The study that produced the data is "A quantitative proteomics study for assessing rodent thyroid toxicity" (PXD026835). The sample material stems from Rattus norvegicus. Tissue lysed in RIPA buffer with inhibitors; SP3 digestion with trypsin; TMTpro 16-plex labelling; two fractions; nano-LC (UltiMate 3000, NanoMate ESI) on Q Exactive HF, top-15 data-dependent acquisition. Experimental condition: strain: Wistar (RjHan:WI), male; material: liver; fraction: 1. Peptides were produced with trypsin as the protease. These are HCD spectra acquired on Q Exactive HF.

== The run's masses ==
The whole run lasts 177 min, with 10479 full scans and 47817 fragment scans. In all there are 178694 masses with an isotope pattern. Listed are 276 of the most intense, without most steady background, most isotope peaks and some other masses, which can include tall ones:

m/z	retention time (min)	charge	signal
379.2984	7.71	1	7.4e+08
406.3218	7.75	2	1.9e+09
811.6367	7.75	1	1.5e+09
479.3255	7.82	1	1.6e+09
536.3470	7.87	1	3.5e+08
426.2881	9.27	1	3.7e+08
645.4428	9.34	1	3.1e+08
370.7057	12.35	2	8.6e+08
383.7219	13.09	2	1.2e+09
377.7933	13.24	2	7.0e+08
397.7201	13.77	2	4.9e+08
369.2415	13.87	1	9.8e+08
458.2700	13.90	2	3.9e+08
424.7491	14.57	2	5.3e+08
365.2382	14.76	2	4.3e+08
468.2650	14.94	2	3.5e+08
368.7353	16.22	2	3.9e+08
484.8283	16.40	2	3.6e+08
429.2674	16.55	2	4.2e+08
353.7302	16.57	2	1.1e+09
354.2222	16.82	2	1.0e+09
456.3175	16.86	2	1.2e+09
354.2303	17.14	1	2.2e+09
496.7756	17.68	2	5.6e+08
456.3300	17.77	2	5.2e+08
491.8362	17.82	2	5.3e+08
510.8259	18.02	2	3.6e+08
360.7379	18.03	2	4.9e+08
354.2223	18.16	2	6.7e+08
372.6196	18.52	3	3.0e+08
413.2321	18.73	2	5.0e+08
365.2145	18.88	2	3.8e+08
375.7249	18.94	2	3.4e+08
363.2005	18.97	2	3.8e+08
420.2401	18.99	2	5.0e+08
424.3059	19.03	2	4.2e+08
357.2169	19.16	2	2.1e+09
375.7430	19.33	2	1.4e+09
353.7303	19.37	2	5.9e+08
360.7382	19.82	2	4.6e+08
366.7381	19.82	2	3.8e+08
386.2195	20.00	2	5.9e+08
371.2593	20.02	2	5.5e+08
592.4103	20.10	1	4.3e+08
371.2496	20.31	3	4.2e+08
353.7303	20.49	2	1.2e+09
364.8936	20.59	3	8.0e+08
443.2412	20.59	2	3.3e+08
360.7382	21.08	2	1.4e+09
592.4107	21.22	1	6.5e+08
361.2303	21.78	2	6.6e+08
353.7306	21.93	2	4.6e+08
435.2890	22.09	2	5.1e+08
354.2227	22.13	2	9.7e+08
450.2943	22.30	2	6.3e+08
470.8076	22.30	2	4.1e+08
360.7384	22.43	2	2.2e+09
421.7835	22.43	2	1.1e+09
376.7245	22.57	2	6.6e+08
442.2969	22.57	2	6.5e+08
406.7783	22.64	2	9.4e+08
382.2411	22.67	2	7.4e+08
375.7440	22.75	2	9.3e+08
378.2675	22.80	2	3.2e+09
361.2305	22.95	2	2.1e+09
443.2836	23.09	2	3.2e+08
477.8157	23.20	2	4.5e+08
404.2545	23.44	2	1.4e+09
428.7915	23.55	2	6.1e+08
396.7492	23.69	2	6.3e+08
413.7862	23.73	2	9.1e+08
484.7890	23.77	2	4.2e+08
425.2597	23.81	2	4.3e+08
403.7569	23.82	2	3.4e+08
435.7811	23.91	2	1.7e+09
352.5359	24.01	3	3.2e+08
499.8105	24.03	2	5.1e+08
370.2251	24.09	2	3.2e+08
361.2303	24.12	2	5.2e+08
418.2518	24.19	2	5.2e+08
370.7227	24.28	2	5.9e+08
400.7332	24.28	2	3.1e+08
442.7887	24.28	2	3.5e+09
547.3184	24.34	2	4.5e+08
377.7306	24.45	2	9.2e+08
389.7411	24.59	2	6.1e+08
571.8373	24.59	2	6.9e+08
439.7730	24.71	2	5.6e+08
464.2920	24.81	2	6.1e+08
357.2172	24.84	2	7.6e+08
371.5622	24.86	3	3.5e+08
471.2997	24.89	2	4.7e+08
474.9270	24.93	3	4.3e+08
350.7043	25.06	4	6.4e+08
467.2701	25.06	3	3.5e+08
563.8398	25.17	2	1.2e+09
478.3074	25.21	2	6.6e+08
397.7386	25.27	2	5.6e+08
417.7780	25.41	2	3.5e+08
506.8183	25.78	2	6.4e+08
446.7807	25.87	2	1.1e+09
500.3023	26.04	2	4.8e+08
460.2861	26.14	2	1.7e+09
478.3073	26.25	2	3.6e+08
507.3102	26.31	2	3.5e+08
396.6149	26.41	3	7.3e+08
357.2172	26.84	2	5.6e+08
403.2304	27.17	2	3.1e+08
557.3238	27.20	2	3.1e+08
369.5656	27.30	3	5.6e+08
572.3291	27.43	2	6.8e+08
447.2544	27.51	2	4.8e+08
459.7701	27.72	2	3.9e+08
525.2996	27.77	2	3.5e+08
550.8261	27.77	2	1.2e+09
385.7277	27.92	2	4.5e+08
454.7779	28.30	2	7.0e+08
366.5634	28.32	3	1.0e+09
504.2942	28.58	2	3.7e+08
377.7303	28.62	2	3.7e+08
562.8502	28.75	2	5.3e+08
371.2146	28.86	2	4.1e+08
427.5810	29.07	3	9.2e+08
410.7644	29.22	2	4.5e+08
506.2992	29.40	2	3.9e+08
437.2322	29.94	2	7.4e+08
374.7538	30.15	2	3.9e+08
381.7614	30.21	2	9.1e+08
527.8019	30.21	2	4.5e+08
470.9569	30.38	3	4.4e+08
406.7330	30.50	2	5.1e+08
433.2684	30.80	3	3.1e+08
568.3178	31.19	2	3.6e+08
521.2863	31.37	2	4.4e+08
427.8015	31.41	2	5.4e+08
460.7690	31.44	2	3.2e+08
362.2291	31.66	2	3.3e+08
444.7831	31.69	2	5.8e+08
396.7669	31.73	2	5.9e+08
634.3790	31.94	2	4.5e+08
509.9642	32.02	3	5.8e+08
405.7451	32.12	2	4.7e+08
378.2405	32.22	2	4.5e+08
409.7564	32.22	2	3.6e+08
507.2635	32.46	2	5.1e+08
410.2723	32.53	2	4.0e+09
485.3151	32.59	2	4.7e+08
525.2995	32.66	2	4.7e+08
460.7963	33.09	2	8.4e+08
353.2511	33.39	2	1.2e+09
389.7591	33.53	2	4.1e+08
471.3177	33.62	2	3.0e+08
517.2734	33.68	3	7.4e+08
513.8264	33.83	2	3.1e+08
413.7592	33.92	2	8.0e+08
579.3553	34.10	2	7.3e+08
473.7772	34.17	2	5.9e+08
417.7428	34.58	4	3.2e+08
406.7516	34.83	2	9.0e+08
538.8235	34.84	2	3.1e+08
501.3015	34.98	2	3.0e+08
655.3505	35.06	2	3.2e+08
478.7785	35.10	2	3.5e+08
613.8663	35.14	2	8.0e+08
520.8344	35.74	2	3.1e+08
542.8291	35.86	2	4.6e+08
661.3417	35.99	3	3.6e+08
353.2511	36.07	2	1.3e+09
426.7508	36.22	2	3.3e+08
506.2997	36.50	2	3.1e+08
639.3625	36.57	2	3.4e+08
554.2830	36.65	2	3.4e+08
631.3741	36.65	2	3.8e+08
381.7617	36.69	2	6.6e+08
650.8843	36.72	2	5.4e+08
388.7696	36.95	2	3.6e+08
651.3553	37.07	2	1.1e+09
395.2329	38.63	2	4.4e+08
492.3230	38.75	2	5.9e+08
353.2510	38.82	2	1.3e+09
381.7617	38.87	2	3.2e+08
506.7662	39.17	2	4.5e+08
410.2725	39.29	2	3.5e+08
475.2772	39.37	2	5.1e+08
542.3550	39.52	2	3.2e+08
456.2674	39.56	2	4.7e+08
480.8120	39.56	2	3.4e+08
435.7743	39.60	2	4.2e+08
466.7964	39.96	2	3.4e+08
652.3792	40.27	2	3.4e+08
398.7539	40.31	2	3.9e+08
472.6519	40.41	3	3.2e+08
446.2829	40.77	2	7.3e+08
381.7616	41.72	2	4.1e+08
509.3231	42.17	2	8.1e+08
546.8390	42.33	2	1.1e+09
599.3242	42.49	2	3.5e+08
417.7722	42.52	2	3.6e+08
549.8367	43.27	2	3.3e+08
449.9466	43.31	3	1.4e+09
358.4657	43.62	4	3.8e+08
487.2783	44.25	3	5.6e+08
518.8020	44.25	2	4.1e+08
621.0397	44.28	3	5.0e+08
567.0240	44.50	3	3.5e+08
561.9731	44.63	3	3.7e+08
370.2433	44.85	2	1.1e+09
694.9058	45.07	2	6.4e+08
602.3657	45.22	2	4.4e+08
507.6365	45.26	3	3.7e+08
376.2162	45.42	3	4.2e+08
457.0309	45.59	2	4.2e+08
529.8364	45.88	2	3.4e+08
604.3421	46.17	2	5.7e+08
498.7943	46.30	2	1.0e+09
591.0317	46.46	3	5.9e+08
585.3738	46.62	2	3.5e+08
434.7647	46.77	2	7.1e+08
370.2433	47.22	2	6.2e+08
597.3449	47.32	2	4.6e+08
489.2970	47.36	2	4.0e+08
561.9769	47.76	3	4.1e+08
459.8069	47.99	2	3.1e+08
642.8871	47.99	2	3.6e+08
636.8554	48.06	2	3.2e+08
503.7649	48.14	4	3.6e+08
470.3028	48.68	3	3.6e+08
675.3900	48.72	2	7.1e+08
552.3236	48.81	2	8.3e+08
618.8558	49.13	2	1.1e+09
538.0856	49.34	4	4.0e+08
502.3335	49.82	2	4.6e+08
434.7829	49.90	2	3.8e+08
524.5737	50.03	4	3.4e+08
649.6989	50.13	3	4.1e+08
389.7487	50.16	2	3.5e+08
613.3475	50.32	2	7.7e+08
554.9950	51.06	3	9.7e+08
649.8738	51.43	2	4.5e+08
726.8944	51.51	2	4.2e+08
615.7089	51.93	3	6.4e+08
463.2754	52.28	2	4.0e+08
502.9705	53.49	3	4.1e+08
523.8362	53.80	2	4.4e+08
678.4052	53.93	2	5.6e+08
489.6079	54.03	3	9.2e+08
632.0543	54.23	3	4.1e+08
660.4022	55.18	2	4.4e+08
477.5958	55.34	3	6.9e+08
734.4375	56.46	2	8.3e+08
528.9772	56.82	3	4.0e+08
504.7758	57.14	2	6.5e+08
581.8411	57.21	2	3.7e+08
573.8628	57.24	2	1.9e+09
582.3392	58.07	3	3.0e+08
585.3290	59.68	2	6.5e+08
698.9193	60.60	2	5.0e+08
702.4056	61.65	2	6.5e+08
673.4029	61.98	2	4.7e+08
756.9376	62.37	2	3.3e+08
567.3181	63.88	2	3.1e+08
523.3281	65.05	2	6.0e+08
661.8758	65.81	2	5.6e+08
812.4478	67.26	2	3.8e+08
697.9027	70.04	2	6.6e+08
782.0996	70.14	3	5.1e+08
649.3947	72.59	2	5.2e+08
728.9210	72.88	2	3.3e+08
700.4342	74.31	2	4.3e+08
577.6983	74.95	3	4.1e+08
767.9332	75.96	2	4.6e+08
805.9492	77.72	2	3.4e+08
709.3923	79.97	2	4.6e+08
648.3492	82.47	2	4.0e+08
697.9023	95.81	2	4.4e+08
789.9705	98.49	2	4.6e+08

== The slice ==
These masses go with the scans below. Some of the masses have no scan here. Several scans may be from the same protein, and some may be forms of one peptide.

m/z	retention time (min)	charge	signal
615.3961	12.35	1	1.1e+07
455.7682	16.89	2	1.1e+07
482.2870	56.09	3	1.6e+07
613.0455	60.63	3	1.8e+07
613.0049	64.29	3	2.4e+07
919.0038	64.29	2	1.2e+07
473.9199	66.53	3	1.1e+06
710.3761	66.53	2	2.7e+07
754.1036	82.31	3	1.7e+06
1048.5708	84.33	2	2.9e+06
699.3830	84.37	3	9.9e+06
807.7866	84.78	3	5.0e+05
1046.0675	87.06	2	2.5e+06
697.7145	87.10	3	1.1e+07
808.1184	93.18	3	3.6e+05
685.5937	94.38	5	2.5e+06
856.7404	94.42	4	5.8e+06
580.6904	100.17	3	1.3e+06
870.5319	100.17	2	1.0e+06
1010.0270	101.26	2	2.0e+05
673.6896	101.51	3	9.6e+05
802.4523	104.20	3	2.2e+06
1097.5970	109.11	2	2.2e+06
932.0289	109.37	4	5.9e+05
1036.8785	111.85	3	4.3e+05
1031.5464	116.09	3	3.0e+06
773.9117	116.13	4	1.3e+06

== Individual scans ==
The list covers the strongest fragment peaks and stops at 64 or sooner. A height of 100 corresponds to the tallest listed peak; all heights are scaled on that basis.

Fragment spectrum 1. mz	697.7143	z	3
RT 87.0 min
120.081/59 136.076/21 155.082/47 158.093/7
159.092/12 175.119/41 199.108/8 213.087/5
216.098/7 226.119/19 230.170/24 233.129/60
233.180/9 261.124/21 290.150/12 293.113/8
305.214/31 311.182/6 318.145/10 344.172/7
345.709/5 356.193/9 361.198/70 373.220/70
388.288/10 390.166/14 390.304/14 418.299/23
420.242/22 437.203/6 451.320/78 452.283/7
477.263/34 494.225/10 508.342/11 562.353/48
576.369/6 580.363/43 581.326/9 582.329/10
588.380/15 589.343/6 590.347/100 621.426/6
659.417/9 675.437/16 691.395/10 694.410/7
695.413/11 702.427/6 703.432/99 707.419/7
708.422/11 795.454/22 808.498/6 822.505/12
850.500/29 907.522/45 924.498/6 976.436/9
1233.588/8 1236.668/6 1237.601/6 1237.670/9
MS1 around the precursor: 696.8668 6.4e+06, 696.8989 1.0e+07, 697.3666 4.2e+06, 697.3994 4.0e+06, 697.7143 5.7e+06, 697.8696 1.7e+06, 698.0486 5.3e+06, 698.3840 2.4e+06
Fragment annotation:
* 120.081 = imm. F
* 136.076 = imm. Y
* 155.082 = internal GP
* 216.098 = internal SQ
* 233.129 = internal PY-CO
* 261.124 = internal PY
* 293.113 = internal YE
* 305.214 = intact tag
* 318.145 = internal GPY
* 345.709 = y3-H2O²⁺
* 390.166 = internal PYE
* 420.242 = b1
* 451.320 = y1
* 477.263 = b2
* 562.353 = a3
* 580.363 = y2
* 590.347 = b3
* 675.437 = a4
* 691.395 = y3-NH3
* 703.432 = b4
* 708.422 = y3
* 795.454 = y4
* 822.505 = a5
* 850.500 = b5
* 907.522 = b6
* 924.498 = y5
Top candidate: (+304.21)-DGLLFGPYESQEK(+304.21)
Confidence: 99%

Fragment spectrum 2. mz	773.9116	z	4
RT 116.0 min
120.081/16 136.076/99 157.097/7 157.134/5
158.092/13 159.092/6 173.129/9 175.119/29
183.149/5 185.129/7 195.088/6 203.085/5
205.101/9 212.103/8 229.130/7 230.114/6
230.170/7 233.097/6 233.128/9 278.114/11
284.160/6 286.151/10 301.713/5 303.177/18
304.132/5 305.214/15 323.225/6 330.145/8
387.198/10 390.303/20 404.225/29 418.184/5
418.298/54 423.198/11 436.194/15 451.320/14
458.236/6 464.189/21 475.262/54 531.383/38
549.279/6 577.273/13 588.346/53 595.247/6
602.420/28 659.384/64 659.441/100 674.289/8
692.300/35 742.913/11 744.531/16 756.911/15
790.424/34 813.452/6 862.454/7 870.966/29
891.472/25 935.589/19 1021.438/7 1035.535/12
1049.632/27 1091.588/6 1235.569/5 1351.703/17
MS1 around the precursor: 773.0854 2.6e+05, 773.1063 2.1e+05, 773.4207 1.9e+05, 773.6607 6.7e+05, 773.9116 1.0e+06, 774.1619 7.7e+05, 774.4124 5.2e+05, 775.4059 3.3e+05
Fragment annotation:
* 136.076 = imm. Y
* 157.134 = internal LA-CO
* 158.092 = y1-NH3
* 175.119 = y1
* 185.129 = internal LA
* 195.088 = internal GH
* 203.085 = internal MA
* 205.101 = internal TM-CO
* 212.103 = internal NP
* 229.130 = y2-NH3
* 230.114 = internal ATG
* 233.097 = internal TM
* 278.114 = internal YN
* 286.151 = y3-NH3
* 303.177 = y3
* 304.132 = internal TMA
* 305.214 = intact tag
* 387.198 = y4-NH3
* 390.303 = a1
* 404.225 = y4
* 418.298 = b1
* 423.198 = internal DGHI
* 458.236 = y5-NH3
* 464.189 = internal PGDGH
* 475.262 = y5
* 531.383 = b2
* 577.273 = internal PGDGHI
* 588.346 = y6
* 602.420 = b3
* 659.384 = y7
* 659.441 = b4
* 756.911 = b12²⁺
* 790.424 = y8
* 813.452 = b13²⁺
* 862.454 = b14-NH3²⁺
* 870.966 = b14²⁺
* 891.472 = y9
* 935.589 = b6
* 1035.535 = b17-H2O²⁺
* 1049.632 = b7
* 1091.588 = y11
* 1351.703 = y13
Top candidate: (+304.21)-ILAGLYNPGDGHIDPYSLTMALATGAR via the M+1 peak
Confidence: 99%

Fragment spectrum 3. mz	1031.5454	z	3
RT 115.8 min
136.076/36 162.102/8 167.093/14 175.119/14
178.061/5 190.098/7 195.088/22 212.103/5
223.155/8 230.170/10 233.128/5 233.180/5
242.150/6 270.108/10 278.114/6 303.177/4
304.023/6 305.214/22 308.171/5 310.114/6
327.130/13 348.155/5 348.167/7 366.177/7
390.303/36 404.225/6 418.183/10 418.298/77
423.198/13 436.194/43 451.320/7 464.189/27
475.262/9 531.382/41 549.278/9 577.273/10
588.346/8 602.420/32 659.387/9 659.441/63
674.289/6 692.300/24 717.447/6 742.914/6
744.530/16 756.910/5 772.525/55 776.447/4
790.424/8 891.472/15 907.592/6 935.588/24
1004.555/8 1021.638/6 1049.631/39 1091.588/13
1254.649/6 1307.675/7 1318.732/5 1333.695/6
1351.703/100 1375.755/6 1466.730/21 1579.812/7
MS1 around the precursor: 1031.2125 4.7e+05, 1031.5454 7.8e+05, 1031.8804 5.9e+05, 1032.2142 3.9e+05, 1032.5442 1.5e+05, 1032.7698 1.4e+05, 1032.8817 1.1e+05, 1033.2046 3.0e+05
Fragment annotation:
* 136.076 = imm. Y
* 167.093 = internal GH-CO
* 175.119 = y1
* 195.088 = internal GH
* 212.103 = internal NP
* 242.150 = internal LAG
* 270.108 = internal PGD
* 278.114 = internal YN
* 303.177 = y3
* 305.214 = intact tag
* 308.171 = internal GHI
* 310.114 = internal DGH
* 327.130 = internal PGDG
* 348.155 = internal PYS
* 366.177 = internal HID
* 390.303 = a1
* 404.225 = y4
* 418.298 = b1
* 423.198 = internal DGHI
* 464.189 = internal PGDGH
* 475.262 = y5
* 531.382 = b2
* 577.273 = internal PGDGHI
* 588.346 = y6
* 602.420 = b3
* 659.387 = y7
* 659.441 = b4
* 744.530 = a5
* 756.910 = b12²⁺
* 772.525 = b5
* 790.424 = y8
* 891.472 = y9
* 907.592 = a6
* 935.588 = b6
* 1004.555 = y10
* 1021.638 = a7
* 1049.631 = b7
* 1091.588 = y11
* 1254.649 = y12
* 1318.732 = b10
* 1333.695 = y13-H2O
* 1351.703 = y13
* 1375.755 = b11
* 1466.730 = y14
* 1579.812 = y15
Top candidate: (+304.21)-ILAGLYNPGDGHIDPYSLTMALATGAR via the M+1 peak
Confidence: 99%

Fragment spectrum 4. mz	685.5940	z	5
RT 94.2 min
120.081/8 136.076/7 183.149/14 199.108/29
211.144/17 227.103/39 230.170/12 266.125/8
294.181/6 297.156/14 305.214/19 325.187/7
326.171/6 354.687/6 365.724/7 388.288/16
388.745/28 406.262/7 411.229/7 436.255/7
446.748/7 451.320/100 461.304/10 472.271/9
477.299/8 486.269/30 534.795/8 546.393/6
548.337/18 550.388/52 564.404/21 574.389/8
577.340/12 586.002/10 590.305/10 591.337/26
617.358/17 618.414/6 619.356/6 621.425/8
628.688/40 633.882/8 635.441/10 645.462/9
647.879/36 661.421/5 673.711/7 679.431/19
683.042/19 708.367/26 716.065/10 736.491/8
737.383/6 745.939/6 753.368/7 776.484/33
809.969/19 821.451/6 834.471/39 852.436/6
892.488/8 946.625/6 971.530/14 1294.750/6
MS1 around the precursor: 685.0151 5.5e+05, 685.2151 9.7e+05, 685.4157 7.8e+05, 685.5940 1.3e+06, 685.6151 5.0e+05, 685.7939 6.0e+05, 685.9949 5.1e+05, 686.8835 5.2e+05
Fragment annotation:
* 136.076 = imm. Y
* 183.149 = internal PL-CO
* 199.108 = internal PE-CO
* 211.144 = internal PL
* 227.103 = internal PE
* 266.125 = internal QH
* 305.214 = intact tag
* 325.187 = internal PVQ
* 326.171 = internal PEV
* 388.745 = y4²⁺
* 436.255 = b1
* 451.320 = y1
* 486.269 = b6²⁺
* 534.795 = b7²⁺
* 550.388 = y2
* 586.002 = b13³⁺
* 590.305 = internal PVQHQ
* 591.337 = b8²⁺
* 628.688 = b14³⁺
* 647.879 = b9²⁺
* 661.421 = y3-H2O
* 679.431 = y3
* 683.042 = b15³⁺
* 716.065 = b16³⁺
* 745.939 = b11²⁺
* 753.368 = internal PVQHQY
* 776.484 = y4
* 809.969 = b12²⁺
* 834.471 = b5
* 971.530 = b6
* 1294.750 = b9
Top candidate: (+304.21)-MIGLDHPLIPVQHQYVVTSTIPEVK(+304.21) via the M+1 peak
Confidence: 99%

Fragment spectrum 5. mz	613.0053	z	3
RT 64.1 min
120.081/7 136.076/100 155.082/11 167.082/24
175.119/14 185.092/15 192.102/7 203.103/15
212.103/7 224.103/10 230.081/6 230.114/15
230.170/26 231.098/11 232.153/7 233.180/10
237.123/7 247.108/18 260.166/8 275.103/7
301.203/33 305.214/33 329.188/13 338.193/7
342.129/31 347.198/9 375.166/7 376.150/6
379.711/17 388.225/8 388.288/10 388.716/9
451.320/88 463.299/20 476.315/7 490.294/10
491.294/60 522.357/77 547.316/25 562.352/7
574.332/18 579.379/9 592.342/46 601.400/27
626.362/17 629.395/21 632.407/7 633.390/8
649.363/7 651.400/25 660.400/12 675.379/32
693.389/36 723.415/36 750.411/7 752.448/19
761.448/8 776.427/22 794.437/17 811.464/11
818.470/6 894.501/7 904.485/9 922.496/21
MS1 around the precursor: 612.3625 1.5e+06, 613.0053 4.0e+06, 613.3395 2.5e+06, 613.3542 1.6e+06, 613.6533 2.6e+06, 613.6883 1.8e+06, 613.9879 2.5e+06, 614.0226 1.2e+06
Fragment annotation:
* 136.076 = imm. Y
* 185.092 = internal TT-H2O
* 203.103 = internal TT
* 212.103 = internal TQ-H2O
* 230.114 = internal TQ
* 231.098 = internal TE
* 305.214 = intact tag
* 451.320 = y1
* 463.299 = a1
* 491.294 = b1
* 522.357 = y2
* 574.332 = b2-H2O
* 592.342 = b2
* 633.390 = y3-H2O
* 651.400 = y3
* 675.379 = b3-H2O
* 693.389 = b3
* 752.448 = y4
* 776.427 = b4-H2O
* 794.437 = b4
* 894.501 = a5
* 904.485 = b5-H2O
* 922.496 = b5
Top candidate: (+304.21)-WTTTQYTEAK(+304.21)
Confidence: 99%

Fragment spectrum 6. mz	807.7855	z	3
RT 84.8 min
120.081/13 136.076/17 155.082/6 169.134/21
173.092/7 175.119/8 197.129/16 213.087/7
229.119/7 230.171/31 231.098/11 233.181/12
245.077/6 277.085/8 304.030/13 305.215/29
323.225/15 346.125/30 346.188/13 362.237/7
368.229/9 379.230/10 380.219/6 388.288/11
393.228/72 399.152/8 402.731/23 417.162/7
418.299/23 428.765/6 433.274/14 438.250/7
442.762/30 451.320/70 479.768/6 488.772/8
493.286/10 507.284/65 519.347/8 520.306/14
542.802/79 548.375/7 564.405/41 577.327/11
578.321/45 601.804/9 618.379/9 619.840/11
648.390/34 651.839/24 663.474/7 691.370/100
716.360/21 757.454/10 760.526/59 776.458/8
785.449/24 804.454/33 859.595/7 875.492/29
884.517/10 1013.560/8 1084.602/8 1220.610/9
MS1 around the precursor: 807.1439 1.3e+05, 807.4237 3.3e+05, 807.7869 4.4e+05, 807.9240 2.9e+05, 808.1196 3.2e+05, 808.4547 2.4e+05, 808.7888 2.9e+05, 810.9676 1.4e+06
Fragment annotation:
* 169.134 = internal VP-CO
* 197.129 = internal VP
* 213.087 = internal TE-H2O
* 229.119 = internal VE
* 231.098 = internal TE
* 277.085 = internal M(+15.99)E
* 305.215 = intact tag
* 393.228 = b4²⁺
* 418.299 = b1
* 442.762 = b5²⁺
* 451.320 = y1
* 507.284 = b6²⁺
* 519.347 = b2
* 542.802 = b7²⁺
* 564.405 = y2
* 578.321 = b8²⁺
* 648.390 = b3
* 651.839 = b9²⁺
* 663.474 = y3
* 716.360 = b10²⁺
* 757.454 = a4
* 760.526 = y4
* 785.449 = b4
* 859.595 = y5
* 884.517 = b5
* 1013.560 = b6
* 1084.602 = b7
Top candidate: (+304.21)-ITEHVEAAM(+15.99)EMVPVLK(+304.21)
Confidence: 99%

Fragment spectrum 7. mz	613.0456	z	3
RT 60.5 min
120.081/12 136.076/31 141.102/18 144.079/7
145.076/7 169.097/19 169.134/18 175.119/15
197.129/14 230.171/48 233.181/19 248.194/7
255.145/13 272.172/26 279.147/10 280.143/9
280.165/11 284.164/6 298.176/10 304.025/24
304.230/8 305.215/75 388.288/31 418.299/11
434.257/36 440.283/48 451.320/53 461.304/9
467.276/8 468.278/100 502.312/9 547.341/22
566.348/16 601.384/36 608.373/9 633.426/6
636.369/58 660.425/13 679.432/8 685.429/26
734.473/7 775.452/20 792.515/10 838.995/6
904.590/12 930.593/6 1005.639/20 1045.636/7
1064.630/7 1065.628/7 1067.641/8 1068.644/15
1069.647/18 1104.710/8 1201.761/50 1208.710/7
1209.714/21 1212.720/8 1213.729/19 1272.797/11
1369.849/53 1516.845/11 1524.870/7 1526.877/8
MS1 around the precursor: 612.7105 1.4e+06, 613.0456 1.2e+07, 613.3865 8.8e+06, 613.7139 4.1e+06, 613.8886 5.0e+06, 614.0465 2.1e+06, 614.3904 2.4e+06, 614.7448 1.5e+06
Fragment annotation:
* 136.076 = imm. Y
* 141.102 = internal PA-CO
* 169.097 = internal PA
* 169.134 = internal PV-CO
* 175.119 = y1
* 197.129 = internal PV
* 255.145 = y2-NH3
* 272.172 = y2
* 280.165 = internal PVT-H2O
* 298.176 = internal PVT
* 305.215 = intact tag
* 440.283 = a1
* 468.278 = b1
* 601.384 = y8²⁺
* 608.373 = a3
* 633.426 = internal SLK(+304.21)
* 636.369 = b3
* 685.429 = y10²⁺
* 734.473 = internal TSLK(+304.21)
* 904.590 = y5
* 930.593 = internal PVTSLK(+304.21)
* 1005.639 = y6
* 1104.710 = y7
* 1201.761 = y8
* 1272.797 = y9
* 1369.849 = y10
Top candidate: (+304.21)-YPAPVTSLK(+304.21)PR
Confidence: 99%

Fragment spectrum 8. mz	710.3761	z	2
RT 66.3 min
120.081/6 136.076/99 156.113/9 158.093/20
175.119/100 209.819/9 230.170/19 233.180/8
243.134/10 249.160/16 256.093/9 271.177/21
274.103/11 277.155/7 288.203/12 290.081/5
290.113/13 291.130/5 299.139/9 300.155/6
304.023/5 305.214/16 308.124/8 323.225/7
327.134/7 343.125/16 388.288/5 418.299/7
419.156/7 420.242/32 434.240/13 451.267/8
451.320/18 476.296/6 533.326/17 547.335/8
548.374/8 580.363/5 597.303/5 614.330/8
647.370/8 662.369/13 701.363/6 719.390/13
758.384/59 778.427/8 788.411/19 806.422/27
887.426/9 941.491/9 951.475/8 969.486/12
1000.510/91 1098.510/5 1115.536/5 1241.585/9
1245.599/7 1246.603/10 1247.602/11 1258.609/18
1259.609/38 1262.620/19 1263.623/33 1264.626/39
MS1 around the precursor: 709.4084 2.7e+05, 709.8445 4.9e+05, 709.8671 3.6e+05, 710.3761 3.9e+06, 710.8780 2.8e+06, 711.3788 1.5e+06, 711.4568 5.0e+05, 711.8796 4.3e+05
Fragment annotation:
* 136.076 = imm. Y
* 158.093 = y1-NH3
* 175.119 = y1
* 243.134 = internal LE
* 249.160 = internal YL-CO
* 256.093 = internal EGS-H2O
* 271.177 = y2-NH3
* 274.103 = internal EGS
* 277.155 = internal YL
* 288.203 = y2
* 290.113 = internal GSY-H2O
* 299.139 = internal YY-CO
* 300.155 = internal LEG
* 305.214 = intact tag
* 308.124 = internal GSY
* 327.134 = internal YY
* 420.242 = b1
* 434.240 = y3-NH3
* 451.267 = y3
* 533.326 = b2
* 597.303 = y4-NH3
* 614.330 = y4
* 662.369 = b3
* 701.363 = y5
* 719.390 = b4
* 758.384 = y6
* 778.427 = a5
* 788.411 = b5-H2O
* 806.422 = b5
* 887.426 = y7
* 941.491 = a6
* 951.475 = b6-H2O
* 969.486 = b6
* 1000.510 = y8
Top candidate: (+304.21)-DLEGSYYLR
Confidence: 99%

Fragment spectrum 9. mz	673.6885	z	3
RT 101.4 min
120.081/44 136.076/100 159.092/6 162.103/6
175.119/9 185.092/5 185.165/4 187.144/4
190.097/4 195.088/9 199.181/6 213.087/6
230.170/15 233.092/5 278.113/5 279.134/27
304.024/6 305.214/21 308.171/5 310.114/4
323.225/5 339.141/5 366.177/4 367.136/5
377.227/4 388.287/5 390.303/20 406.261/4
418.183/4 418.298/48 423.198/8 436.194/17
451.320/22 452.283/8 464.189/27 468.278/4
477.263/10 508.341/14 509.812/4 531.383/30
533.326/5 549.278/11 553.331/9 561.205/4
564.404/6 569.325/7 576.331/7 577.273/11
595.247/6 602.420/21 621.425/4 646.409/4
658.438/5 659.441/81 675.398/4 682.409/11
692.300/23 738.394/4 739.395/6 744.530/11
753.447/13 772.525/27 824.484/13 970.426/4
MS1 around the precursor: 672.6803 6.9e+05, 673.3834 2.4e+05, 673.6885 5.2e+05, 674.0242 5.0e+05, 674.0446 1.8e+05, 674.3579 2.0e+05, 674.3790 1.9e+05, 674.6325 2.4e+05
Fragment annotation:
* 136.076 = imm. Y
* 185.092 = internal DP-CO
* 195.088 = internal GH
* 213.087 = internal DP
* 278.113 = internal YN
* 279.134 = y2
* 305.214 = intact tag
* 308.171 = internal GHI
* 310.114 = internal DGH
* 366.177 = internal HID
* 367.136 = internal GDGH
* 390.303 = a1
* 418.298 = b1
* 423.198 = internal DGHI
* 464.189 = internal PGDGH
* 531.383 = b2
* 577.273 = internal PGDGHI
* 602.420 = b3
* 659.441 = b4
* 744.530 = a5
* 772.525 = b5
* 970.426 = y9
Top candidate: (+304.21)-ILAGLYNPGDGHIDPY
Confidence: 70%
Could also be: other (prob. 30%)

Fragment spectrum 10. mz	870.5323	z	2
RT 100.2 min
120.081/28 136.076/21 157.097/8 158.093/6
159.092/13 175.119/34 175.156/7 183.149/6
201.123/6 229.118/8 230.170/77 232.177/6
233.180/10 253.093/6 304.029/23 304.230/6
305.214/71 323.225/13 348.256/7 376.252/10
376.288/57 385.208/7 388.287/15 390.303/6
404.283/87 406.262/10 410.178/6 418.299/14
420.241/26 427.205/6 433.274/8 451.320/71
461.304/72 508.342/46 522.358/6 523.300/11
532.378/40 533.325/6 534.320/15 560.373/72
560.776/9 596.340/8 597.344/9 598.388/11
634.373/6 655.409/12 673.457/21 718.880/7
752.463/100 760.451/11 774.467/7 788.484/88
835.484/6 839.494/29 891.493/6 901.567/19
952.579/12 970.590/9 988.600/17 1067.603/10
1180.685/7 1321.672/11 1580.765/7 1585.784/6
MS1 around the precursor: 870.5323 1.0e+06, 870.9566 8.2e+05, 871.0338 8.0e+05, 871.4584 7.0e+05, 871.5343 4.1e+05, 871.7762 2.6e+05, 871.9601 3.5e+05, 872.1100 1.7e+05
Fragment annotation:
* 120.081 = imm. F
* 157.097 = internal GV
* 201.123 = internal LS
* 229.118 = internal ID
* 305.214 = intact tag
* 376.288 = a1
* 385.208 = internal GVID
* 404.283 = b1
* 451.320 = y1
* 461.304 = b2
* 508.342 = y2
* 532.378 = a3
* 560.373 = b3
* 655.409 = y3
* 673.457 = b4
* 752.463 = y4
* 788.484 = b5
* 839.494 = y5
* 901.567 = b6
* 952.579 = y6
* 970.590 = b7-H2O
* 988.600 = b7
* 1067.603 = y7
* 1180.685 = y8
Top candidate: (+304.21)-VGVIDLSPFGK(+304.21)
Confidence: 99%
Probably mixed in: (+304.21)-DIINMLFYHDR (2+, m/z 870.96): y1 175.119, y3 427.205, b2 533.325, b4 760.451, b5 891.493, y10 1321.672

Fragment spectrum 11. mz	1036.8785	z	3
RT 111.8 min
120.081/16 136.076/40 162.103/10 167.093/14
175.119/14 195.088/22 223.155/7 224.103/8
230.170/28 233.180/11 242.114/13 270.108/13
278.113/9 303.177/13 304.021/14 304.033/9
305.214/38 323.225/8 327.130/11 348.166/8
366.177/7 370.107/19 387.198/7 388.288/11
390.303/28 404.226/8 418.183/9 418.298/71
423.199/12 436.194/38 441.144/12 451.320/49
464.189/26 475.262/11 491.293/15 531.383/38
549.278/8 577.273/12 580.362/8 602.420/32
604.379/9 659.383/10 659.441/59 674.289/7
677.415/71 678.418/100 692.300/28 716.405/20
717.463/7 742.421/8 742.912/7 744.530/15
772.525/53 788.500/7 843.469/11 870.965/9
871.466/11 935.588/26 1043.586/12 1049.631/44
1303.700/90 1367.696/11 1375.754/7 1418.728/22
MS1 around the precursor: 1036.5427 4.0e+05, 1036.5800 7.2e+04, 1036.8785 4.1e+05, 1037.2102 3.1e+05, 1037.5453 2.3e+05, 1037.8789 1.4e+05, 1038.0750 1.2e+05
Fragment annotation:
* 136.076 = imm. Y
* 175.119 = y1
* 270.108 = internal PGD
* 303.177 = y3
* 305.214 = intact tag
* 327.130 = internal PGDG
* 366.177 = internal HID
* 387.198 = y4-NH3
* 390.303 = a1
* 404.226 = y4
* 418.298 = b1
* 423.199 = internal DGHI
* 464.189 = internal PGDGH
* 475.262 = y5
* 531.383 = b2
* 577.273 = internal PGDGHI
* 602.420 = b3
* 659.383 = y7
* 659.441 = b4
* 742.421 = y8-CH4SO
* 744.530 = a5
* 772.525 = b5
* 843.469 = y9-CH4SO
* 870.965 = b14²⁺
* 871.466 = b14²⁺ isotope
* 935.588 = b6
* 1043.586 = y11-CH4SO
* 1049.631 = b7
* 1303.700 = y13-CH4SO
* 1367.696 = y13
* 1375.754 = b11
* 1418.728 = y14-CH4SO
Top candidate: (+304.21)-ILAGLYNPGDGHIDPYSLTM(+15.99)ALATGAR via the M+1 peak
Confidence: 99%

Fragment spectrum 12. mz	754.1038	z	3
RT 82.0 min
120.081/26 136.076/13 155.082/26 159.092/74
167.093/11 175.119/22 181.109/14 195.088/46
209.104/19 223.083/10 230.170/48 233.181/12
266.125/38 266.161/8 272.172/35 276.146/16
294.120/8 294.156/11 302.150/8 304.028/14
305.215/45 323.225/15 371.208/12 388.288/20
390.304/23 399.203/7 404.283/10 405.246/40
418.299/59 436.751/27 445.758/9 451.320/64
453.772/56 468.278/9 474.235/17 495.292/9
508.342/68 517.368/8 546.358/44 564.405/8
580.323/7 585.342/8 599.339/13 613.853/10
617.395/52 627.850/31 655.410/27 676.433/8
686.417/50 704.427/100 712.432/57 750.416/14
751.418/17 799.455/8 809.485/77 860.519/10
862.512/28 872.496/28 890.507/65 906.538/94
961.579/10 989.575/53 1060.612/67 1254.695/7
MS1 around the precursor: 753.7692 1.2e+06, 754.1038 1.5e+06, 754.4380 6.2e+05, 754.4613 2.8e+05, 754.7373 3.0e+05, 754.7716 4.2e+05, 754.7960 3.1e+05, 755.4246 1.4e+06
Fragment annotation:
* 120.081 = imm. F
* 155.082 = internal PG
* 159.092 = imm. W
* 167.093 = internal HG-CO
* 181.109 = internal AH-CO
* 195.088 = internal HG
* 209.104 = internal AH
* 266.125 = internal AHG
* 294.156 = internal HGV
* 302.150 = internal PGF
* 305.215 = intact tag
* 390.304 = a1
* 399.203 = internal PPGF
* 405.246 = y5²⁺
* 418.299 = b1
* 451.320 = y1
* 453.772 = y6²⁺
* 508.342 = y2
* 546.358 = b2
* 599.339 = b8²⁺
* 617.395 = b3
* 627.850 = b9²⁺
* 655.410 = y3
* 676.433 = a4
* 686.417 = b4-H2O
* 704.427 = b4
* 712.432 = y4
* 809.485 = y5
* 862.512 = a5
* 872.496 = b5-H2O
* 890.507 = b5
* 906.538 = y6
* 961.579 = a6
* 989.575 = b6
* 1060.612 = b7
* 1254.695 = b9
Top candidate: (+304.21)-LQASWVAHGVPPGFGK(+304.21) via the M+1 peak
Confidence: 99%

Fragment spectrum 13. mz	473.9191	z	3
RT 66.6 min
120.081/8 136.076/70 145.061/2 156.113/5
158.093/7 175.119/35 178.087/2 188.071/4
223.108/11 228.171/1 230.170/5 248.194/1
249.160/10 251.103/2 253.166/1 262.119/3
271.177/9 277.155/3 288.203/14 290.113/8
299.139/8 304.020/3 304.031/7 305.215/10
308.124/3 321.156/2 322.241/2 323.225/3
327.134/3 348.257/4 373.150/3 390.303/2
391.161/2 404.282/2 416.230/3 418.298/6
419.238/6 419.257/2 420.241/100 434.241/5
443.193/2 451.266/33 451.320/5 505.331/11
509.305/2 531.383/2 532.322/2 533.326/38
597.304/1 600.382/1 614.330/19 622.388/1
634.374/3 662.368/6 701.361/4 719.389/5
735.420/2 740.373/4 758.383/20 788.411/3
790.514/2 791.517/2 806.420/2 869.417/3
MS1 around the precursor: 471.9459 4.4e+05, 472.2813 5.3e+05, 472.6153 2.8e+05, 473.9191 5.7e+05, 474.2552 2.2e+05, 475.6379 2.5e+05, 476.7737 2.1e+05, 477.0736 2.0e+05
Same neutral mass as scan 8, at another charge and at about the same time. Shared peaks include that scan's b4, b5, y1, y2, y3, y4, y5 and y6.
Fragment annotation:
* 136.076 = imm. Y
* 145.061 = internal GS
* 158.093 = y1-NH3
* 175.119 = y1
* 223.108 = internal SY-CO
* 249.160 = internal YL-CO
* 251.103 = internal SY
* 271.177 = y2-NH3
* 277.155 = internal YL
* 288.203 = y2
* 290.113 = internal GSY-H2O
* 299.139 = internal YY-CO
* 305.215 = intact tag
* 308.124 = internal GSY
* 327.134 = internal YY
* 420.241 = b1
* 434.241 = y3-NH3
* 451.266 = y3
* 505.331 = a2
* 533.326 = b2
* 597.304 = y4-NH3
* 614.330 = y4
* 634.374 = a3
* 662.368 = b3
* 701.361 = y5
* 719.389 = b4
* 740.373 = y6-H2O
* 758.383 = y6
* 788.411 = b5-H2O
* 806.420 = b5
* 869.417 = y7-H2O
Top candidate: (+304.21)-DLEGSYYLR
Confidence: 99%

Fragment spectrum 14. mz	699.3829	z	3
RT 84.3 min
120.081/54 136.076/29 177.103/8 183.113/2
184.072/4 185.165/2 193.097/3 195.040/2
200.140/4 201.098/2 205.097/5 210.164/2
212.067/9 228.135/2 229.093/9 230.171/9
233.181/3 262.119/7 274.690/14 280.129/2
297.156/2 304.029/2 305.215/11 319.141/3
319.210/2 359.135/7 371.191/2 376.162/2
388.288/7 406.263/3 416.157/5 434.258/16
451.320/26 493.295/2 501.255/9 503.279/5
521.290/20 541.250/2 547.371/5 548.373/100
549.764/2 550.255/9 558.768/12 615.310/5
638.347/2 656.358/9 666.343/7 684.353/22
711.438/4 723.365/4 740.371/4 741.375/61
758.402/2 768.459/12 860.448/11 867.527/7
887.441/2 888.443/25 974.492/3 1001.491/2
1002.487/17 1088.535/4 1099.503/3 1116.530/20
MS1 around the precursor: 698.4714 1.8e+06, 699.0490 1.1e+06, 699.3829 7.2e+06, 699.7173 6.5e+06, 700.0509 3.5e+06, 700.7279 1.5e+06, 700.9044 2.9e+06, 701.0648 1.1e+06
Fragment annotation:
* 120.081 = imm. F
* 136.076 = imm. Y
* 177.103 = internal GF-CO
* 200.140 = internal NI-CO
* 201.098 = internal NN-CO
* 205.097 = internal GF
* 228.135 = internal NI
* 229.093 = internal NN
* 262.119 = internal FN
* 274.690 = y2²⁺
* 305.215 = intact tag
* 319.141 = internal GFN
* 376.162 = internal FNN
* 406.263 = a1
* 434.258 = b1
* 451.320 = y1
* 493.295 = a2
* 503.279 = b2-H2O
* 521.290 = b2
* 548.373 = y2
* 656.358 = a3
* 666.343 = b3-H2O
* 684.353 = b3
* 711.438 = y3
* 723.365 = b4-H2O
* 741.375 = b4
* 768.459 = y4
* 860.448 = a5
* 867.527 = y5
* 888.443 = b5
* 974.492 = a6
* 1002.487 = b6
* 1088.535 = a7
* 1099.503 = b7-NH3
* 1116.530 = b7
Top candidate: (+304.21)-ESYGFNNIVGYPK(+304.21)
Confidence: 99%

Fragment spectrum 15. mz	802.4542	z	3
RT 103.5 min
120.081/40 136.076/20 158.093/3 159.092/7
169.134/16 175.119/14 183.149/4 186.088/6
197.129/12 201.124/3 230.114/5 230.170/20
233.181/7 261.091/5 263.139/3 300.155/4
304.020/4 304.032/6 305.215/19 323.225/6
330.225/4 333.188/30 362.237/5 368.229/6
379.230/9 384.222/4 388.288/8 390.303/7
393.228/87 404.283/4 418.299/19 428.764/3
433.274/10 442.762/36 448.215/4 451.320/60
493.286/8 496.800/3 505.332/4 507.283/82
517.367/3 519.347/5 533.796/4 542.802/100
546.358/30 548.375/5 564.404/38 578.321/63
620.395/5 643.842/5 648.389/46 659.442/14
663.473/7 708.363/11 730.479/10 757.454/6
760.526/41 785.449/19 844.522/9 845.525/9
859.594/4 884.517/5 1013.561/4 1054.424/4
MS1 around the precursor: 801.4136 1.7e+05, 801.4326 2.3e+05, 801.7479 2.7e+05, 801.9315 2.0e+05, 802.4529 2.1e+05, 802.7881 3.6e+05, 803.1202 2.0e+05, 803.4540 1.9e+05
Against scan 6, this peptide measures about 15.99 Da lighter. The peaks in common include scan 6's b6²⁺, b7²⁺, b8²⁺, y1, y2, y3, y4 and y5. Shifted by that mass, divided by the ion's charge: scan 6's b9²⁺ to 643.842, b10²⁺ to 708.363.
Fragment annotation:
* 169.134 = internal VP-CO
* 197.129 = internal VP
* 261.091 = internal ME
* 300.155 = internal VEA
* 305.215 = intact tag
* 384.222 = b4-H2O²⁺
* 390.303 = a1
* 393.228 = b4²⁺
* 418.299 = b1
* 442.762 = b5²⁺
* 451.320 = y1
* 507.283 = b6²⁺
* 519.347 = b2
* 533.796 = b7-H2O²⁺
* 542.802 = b7²⁺
* 564.404 = y2
* 578.321 = b8²⁺
* 620.395 = a3
* 643.842 = b9²⁺
* 648.389 = b3
* 663.473 = y3
* 708.363 = b10²⁺
* 757.454 = a4
* 760.526 = y4
* 785.449 = b4
* 859.594 = y5
* 884.517 = b5
* 1013.561 = b6
Top candidate: (+304.21)-ITEHVEAAMEMVPVLK(+304.21)
Confidence: 99%

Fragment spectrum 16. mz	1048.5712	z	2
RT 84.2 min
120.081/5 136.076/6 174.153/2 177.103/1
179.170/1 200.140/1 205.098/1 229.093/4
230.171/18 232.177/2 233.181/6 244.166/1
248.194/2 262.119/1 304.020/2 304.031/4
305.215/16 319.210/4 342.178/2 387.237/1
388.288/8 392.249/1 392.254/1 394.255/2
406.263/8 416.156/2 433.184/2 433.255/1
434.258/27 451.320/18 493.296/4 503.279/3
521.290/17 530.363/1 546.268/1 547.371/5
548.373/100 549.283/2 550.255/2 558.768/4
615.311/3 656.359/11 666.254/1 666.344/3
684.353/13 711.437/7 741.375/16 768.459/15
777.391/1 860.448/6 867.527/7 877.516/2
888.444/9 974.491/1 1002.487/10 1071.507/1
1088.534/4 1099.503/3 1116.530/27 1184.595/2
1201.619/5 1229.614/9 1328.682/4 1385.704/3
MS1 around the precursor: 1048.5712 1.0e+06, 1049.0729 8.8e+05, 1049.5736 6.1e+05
The same neutral mass as scan 14, in a different charge state and at about the same time. Shared peaks include that scan's b5, b6, b7, y1, y2, y3, y4 and y5.
Fragment annotation:
* 120.081 = imm. F
* 136.076 = imm. Y
* 177.103 = internal GF-CO
* 205.098 = internal GF
* 229.093 = internal NN
* 262.119 = internal FN
* 305.215 = intact tag
* 342.178 = internal NNI
* 406.263 = a1
* 433.184 = internal GFNN
* 434.258 = b1
* 451.320 = y1
* 493.296 = a2
* 503.279 = b2-H2O
* 521.290 = b2
* 530.363 = y2-H2O
* 548.373 = y2
* 656.359 = a3
* 666.344 = b3-H2O
* 684.353 = b3
* 711.437 = y3
* 741.375 = b4
* 768.459 = y4
* 860.448 = a5
* 867.527 = y5
* 888.444 = b5
* 974.491 = a6
* 1002.487 = b6
* 1088.534 = a7
* 1099.503 = b7-NH3
* 1116.530 = b7
* 1201.619 = a8
* 1229.614 = b8
* 1328.682 = b9
* 1385.704 = b10
Top candidate: (+304.21)-ESYGFNNIVGYPK(+304.21)
Confidence: 99%

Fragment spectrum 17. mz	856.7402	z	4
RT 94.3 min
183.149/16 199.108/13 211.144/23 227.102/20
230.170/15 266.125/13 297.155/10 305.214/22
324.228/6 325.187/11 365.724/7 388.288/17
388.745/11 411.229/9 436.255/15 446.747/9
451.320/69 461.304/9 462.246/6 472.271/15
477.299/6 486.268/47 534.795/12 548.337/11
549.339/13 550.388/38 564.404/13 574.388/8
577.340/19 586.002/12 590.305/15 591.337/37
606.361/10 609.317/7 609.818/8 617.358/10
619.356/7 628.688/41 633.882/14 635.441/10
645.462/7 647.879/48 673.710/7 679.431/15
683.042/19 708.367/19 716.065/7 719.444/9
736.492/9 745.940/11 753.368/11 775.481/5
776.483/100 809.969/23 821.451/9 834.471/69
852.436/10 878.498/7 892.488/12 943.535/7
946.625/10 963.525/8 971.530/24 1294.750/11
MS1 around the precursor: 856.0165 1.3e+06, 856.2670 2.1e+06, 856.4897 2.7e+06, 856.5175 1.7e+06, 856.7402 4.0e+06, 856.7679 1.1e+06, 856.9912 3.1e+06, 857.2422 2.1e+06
Fragment annotation:
* 183.149 = internal PL-CO
* 199.108 = internal PE-CO
* 211.144 = internal PL
* 227.102 = internal PE
* 266.125 = internal QH
* 305.214 = intact tag
* 324.228 = internal PLI
* 325.187 = internal PVQ
* 388.745 = y4²⁺
* 436.255 = b1
* 451.320 = y1
* 462.246 = internal PVQH
* 486.268 = b6²⁺
* 534.795 = b7²⁺
* 549.339 = b2
* 550.388 = y2
* 586.002 = b13³⁺
* 590.305 = internal PVQHQ
* 591.337 = b8²⁺
* 606.361 = b3
* 628.688 = b14³⁺
* 647.879 = b9²⁺
* 679.431 = y3
* 683.042 = b15³⁺
* 716.065 = b16³⁺
* 719.444 = b4
* 745.940 = b11²⁺
* 753.368 = internal PVQHQY
* 776.483 = y4
* 809.969 = b12²⁺
* 834.471 = b5
* 878.498 = b13²⁺
* 943.535 = a6
* 971.530 = b6
* 1294.750 = b9
Top candidate: (+304.21)-MIGLDHPLIPVQHQYVVTSTIPEVK(+304.21) via the M+1 peak
Confidence: 99%

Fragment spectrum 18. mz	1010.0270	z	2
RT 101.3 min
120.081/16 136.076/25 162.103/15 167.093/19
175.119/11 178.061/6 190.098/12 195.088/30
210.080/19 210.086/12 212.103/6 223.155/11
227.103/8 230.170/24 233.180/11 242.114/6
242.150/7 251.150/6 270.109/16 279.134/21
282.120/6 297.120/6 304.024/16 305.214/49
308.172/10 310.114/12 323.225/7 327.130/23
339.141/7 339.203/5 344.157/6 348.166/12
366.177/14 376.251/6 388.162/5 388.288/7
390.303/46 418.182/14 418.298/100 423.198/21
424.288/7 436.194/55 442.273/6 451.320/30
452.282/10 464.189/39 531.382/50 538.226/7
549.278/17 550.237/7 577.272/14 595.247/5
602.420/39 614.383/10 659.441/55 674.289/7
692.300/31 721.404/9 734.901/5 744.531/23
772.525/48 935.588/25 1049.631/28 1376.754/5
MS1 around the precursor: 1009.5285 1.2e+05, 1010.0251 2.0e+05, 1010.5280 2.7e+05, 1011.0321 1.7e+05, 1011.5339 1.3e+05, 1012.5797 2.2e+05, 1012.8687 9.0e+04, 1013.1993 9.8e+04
Fragment annotation:
* 136.076 = imm. Y
* 242.150 = internal LAG
* 270.109 = internal PGD
* 279.134 = y2
* 305.214 = intact tag
* 308.172 = internal GHI
* 310.114 = internal DGH
* 327.130 = internal PGDG
* 366.177 = internal HID
* 390.303 = a1
* 418.298 = b1
* 423.198 = internal DGHI
* 464.189 = internal PGDGH
* 531.382 = b2
* 577.272 = internal PGDGHI
* 602.420 = b3
* 659.441 = b4
* 744.531 = a5
* 772.525 = b5
* 935.588 = b6
* 1049.631 = b7
Top candidate: (+304.21)-ILAGLYNPGDGHIDPY
Confidence: 99%

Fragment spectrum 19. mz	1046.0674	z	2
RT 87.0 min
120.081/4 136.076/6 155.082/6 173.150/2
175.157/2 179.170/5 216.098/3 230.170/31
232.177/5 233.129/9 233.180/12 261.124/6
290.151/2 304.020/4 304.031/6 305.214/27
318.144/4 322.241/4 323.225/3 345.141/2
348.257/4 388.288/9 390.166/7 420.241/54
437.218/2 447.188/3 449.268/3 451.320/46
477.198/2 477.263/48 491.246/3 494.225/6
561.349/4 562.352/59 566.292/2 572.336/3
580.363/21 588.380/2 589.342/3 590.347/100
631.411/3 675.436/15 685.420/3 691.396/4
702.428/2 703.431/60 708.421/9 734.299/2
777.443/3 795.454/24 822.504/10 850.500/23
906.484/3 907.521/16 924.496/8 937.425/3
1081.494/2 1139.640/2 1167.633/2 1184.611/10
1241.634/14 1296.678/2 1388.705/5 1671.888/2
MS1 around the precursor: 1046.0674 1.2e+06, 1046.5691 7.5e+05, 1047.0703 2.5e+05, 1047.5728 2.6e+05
Same neutral mass as scan 1, at another charge and at about the same time. Recurring here: that scan's b4, b5, b6, y1, y2, y3, y4 and y5.
Fragment annotation:
* 120.081 = imm. F
* 136.076 = imm. Y
* 155.082 = internal GP
* 216.098 = internal SQ
* 233.129 = internal PY-CO
* 261.124 = internal PY
* 305.214 = intact tag
* 318.144 = internal GPY
* 345.141 = internal ESQ
* 390.166 = internal PYE
* 420.241 = b1
* 447.188 = internal GPYE
* 449.268 = a2
* 451.320 = y1
* 477.198 = internal PYES
* 477.263 = b2
* 562.352 = a3
* 572.336 = b3-H2O
* 580.363 = y2
* 590.347 = b3
* 675.436 = a4
* 685.420 = b4-H2O
* 691.396 = y3-NH3
* 703.431 = b4
* 708.421 = y3
* 734.299 = internal PYESQE
* 777.443 = y4-H2O
* 795.454 = y4
* 822.504 = a5
* 850.500 = b5
* 906.484 = y5-H2O
* 907.521 = b6
* 924.496 = y5
* 1139.640 = a8
* 1167.633 = b8
* 1184.611 = y7
* 1241.634 = y8
* 1296.678 = b9
* 1388.705 = y9
* 1671.888 = y12
Top candidate: (+304.21)-DGLLFGPYESQEK(+304.21)
Confidence: 99%

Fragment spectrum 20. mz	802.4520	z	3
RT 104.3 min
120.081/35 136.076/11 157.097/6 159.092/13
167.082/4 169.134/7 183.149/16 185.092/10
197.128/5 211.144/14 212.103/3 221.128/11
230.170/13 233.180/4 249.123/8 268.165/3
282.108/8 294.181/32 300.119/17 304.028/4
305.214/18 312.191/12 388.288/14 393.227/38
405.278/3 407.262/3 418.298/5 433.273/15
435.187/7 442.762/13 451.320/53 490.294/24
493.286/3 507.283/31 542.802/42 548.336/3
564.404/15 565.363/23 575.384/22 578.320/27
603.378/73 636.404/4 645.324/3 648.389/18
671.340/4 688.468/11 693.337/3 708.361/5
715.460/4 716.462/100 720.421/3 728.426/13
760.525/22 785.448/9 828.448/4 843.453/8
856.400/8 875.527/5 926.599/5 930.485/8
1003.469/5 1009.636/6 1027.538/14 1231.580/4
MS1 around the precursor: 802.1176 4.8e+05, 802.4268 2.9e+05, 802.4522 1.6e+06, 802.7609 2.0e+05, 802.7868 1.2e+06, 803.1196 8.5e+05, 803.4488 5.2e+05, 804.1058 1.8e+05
Same precursor as scan 15. The peaks in common include scan 15's b5²⁺, b6²⁺, b7²⁺, b8²⁺, b10²⁺, y1, y2 and y4.
Fragment annotation:
* 305.214 = intact tag
* 393.227 = b4²⁺
* 418.298 = b1
* 442.762 = b5²⁺
* 451.320 = y1
* 507.283 = b6²⁺
* 542.802 = b7²⁺
* 564.404 = y2
* 578.320 = b8²⁺
* 648.389 = b3
* 708.361 = b10²⁺
* 760.525 = y4
* 785.448 = b4
Top candidate: (+304.21)-ITEHVEAAMEMVPVLK(+304.21)
Confidence: 99%

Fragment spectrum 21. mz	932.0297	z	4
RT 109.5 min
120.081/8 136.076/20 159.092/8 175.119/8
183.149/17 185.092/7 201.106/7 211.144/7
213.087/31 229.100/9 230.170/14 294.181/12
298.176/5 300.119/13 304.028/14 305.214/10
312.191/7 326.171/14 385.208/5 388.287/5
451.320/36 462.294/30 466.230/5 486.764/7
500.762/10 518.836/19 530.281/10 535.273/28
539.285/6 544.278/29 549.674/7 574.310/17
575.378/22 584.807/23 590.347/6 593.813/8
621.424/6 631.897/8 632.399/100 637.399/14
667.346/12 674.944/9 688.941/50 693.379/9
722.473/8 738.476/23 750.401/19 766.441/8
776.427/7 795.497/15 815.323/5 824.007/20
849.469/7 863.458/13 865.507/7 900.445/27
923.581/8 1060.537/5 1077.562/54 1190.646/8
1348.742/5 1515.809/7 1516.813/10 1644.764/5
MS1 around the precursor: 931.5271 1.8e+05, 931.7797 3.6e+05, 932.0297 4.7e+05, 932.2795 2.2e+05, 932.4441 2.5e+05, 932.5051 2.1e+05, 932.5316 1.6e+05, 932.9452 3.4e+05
Fragment annotation:
* 136.076 = imm. Y
* 175.119 = y1
* 183.149 = internal PI-CO
* 185.092 = internal SP
* 201.106 = internal PM-CO
* 211.144 = internal PI
* 213.087 = internal PD
* 229.100 = internal PM
* 294.181 = internal PIT-H2O
* 300.119 = internal SPD
* 305.214 = intact tag
* 312.191 = internal PIT
* 326.171 = internal PDI
* 462.294 = b3²⁺
* 518.836 = b4²⁺
* 539.285 = y10²⁺
* 575.378 = b5²⁺
* 632.399 = b6²⁺
* 667.346 = internal PDILPM
* 688.941 = b7²⁺
* 693.379 = y6
* 738.476 = b8²⁺
* 750.401 = y7
* 795.497 = b9²⁺
* 824.007 = b10²⁺
* 849.469 = y8
* 923.581 = b3
* 1060.537 = y10-NH3
* 1077.562 = y10
* 1190.646 = y11
* 1515.809 = y14
* 1516.813 = y14 isotope
Top candidate: (+304.21)-K(+304.21)ADIINIVNGPITYSPDILPMVGPHQGVR via the M+2 peak
Confidence: 99%

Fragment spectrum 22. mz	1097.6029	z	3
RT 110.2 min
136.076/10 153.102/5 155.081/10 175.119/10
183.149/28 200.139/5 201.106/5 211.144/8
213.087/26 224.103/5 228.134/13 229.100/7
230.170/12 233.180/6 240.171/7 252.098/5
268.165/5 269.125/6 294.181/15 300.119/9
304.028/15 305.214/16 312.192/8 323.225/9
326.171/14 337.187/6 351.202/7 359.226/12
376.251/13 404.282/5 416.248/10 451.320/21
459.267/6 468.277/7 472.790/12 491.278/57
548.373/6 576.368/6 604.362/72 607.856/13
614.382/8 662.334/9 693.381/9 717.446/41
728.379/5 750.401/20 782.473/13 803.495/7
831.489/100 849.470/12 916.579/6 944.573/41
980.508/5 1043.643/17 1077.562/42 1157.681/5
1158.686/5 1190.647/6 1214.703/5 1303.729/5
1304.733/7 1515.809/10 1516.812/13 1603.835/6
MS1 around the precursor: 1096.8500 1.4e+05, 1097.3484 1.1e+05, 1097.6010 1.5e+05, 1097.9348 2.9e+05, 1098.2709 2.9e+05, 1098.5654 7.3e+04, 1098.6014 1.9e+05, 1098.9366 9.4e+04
Fragment annotation:
* 136.076 = imm. Y
* 155.081 = internal GP
* 175.119 = y1
* 183.149 = internal PI-CO
* 200.139 = internal IN-CO
* 201.106 = internal PM-CO
* 211.144 = internal PI
* 213.087 = internal PD
* 228.134 = internal IN
* 229.100 = internal PM
* 268.165 = internal GPI
* 269.125 = internal NGP
* 294.181 = internal PIT-H2O
* 300.119 = internal SPD
* 305.214 = intact tag
* 312.192 = internal PIT
* 326.171 = internal PDI
* 376.251 = b1
* 459.267 = y4
* 491.278 = b2
* 576.368 = a3
* 604.362 = b3
* 693.381 = y6
* 717.446 = b4
* 750.401 = y7
* 803.495 = a5
* 831.489 = b5
* 849.470 = y8
* 916.579 = a6
* 944.573 = b6
* 980.508 = y9
* 1043.643 = b7
* 1077.562 = y10
* 1157.681 = b8
* 1158.686 = b8 isotope
* 1190.647 = y11
* 1214.703 = b9
* 1303.729 = y12
* 1304.733 = y12 isotope
* 1515.809 = y14
* 1516.812 = y14 isotope
Top candidate: (+304.21)-ADIINIVNGPITYSPDILPMVGPHQGVR
Confidence: 99%

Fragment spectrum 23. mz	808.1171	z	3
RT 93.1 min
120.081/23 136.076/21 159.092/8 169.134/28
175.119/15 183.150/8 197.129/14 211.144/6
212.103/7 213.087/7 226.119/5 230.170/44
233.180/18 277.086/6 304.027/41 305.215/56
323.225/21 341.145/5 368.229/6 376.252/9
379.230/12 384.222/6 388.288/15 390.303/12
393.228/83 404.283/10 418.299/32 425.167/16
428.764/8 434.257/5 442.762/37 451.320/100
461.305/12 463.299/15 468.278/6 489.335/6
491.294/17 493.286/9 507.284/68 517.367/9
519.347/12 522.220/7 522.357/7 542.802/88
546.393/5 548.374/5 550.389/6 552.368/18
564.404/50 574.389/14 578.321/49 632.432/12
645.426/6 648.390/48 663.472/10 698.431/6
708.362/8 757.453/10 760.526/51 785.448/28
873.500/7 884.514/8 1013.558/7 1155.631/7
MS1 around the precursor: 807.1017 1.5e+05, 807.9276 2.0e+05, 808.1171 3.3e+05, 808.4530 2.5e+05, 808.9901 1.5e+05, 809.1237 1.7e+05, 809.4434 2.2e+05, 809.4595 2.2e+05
Fragment annotation:
* 169.134 = internal VP-CO
* 197.129 = internal VP
* 277.086 = internal EM(+15.99)
* 305.215 = intact tag
* 384.222 = b4-H2O²⁺
* 390.303 = a1
* 393.228 = b4²⁺
* 418.299 = b1
* 442.762 = b5²⁺
* 451.320 = y1
* 507.284 = b6²⁺
* 519.347 = b2
* 542.802 = b7²⁺
* 546.393 = y2-H2O
* 564.404 = y2
* 578.321 = b8²⁺
* 648.390 = b3
* 663.472 = y3
* 708.362 = b10²⁺
* 757.453 = a4
* 760.526 = y4
* 785.448 = b4
* 884.514 = b5
* 1013.558 = b6
* 1155.631 = b8
Top candidate: (+304.21)-ITEHVEAAMEM(+15.99)VPVLK(+304.21) via the M+1 peak
Confidence: 95%

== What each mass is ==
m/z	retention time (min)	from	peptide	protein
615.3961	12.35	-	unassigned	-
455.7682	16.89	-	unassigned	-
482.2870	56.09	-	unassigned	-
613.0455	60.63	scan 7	(+304.21)-YPAPVTSLK(+304.21)PR	Dmgdh
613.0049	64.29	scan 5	(+304.21)-WTTTQYTEAK(+304.21)	Dmgdh
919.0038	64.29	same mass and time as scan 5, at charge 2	(+304.21)-WTTTQYTEAK(+304.21)	Dmgdh
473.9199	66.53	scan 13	(+304.21)-DLEGSYYLR	Dmgdh
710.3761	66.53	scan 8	(+304.21)-DLEGSYYLR	Dmgdh
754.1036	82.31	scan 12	(+304.21)-LQASWVAHGVPPGFGK(+304.21) via the M+1 peak	Dmgdh
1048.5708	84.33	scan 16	(+304.21)-ESYGFNNIVGYPK(+304.21)	Dmgdh
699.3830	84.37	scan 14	(+304.21)-ESYGFNNIVGYPK(+304.21)	Dmgdh
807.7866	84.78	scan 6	(+304.21)-ITEHVEAAM(+15.99)EMVPVLK(+304.21)	Dmgdh
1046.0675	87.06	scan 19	(+304.21)-DGLLFGPYESQEK(+304.21)	Dmgdh
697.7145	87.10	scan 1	(+304.21)-DGLLFGPYESQEK(+304.21)	Dmgdh
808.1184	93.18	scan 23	(+304.21)-ITEHVEAAMEM(+15.99)VPVLK(+304.21) via the M+1 peak	Dmgdh
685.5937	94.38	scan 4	(+304.21)-MIGLDHPLIPVQHQYVVTSTIPEVK(+304.21) via the M+1 peak	Dmgdh
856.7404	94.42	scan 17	(+304.21)-MIGLDHPLIPVQHQYVVTSTIPEVK(+304.21) via the M+1 peak	Dmgdh
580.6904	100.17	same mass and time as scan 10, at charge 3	(+304.21)-VGVIDLSPFGK(+304.21)	Dmgdh
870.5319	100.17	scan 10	(+304.21)-VGVIDLSPFGK(+304.21)	Dmgdh
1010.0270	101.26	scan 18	(+304.21)-ILAGLYNPGDGHIDPY	Dmgdh
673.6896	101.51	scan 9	(+304.21)-ILAGLYNPGDGHIDPY (uncertain)	Dmgdh, if the peptide is right
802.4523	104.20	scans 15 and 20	(+304.21)-ITEHVEAAMEMVPVLK(+304.21)	Dmgdh
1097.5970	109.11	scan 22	(+304.21)-ADIINIVNGPITYSPDILPMVGPHQGVR	Dmgdh
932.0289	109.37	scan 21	(+304.21)-K(+304.21)ADIINIVNGPITYSPDILPMVGPHQGVR via the M+2 peak	Dmgdh
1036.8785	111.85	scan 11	(+304.21)-ILAGLYNPGDGHIDPYSLTM(+15.99)ALATGAR via the M+1 peak	Dmgdh
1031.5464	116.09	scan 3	(+304.21)-ILAGLYNPGDGHIDPYSLTMALATGAR via the M+1 peak	Dmgdh
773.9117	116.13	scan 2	(+304.21)-ILAGLYNPGDGHIDPYSLTMALATGAR via the M+1 peak	Dmgdh

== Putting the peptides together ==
- Scans 1, 2, 3, 4, 5, 6, 7, 8, 10, 11, 12, 13, 14, 15, 16, 17, 18, 19, 20, 21, 22 and 23: 13 peptides of Dimethylglycine dehydrogenase, mitochondrial (Dmgdh, Q63342). These scans cover residues 174-200, 208-218, 251-275, 286-294, 298-310, 313-328, 338-382, 428-437, 440-452 and 522-532 of its 857 residues. Scan 9 may belong here too.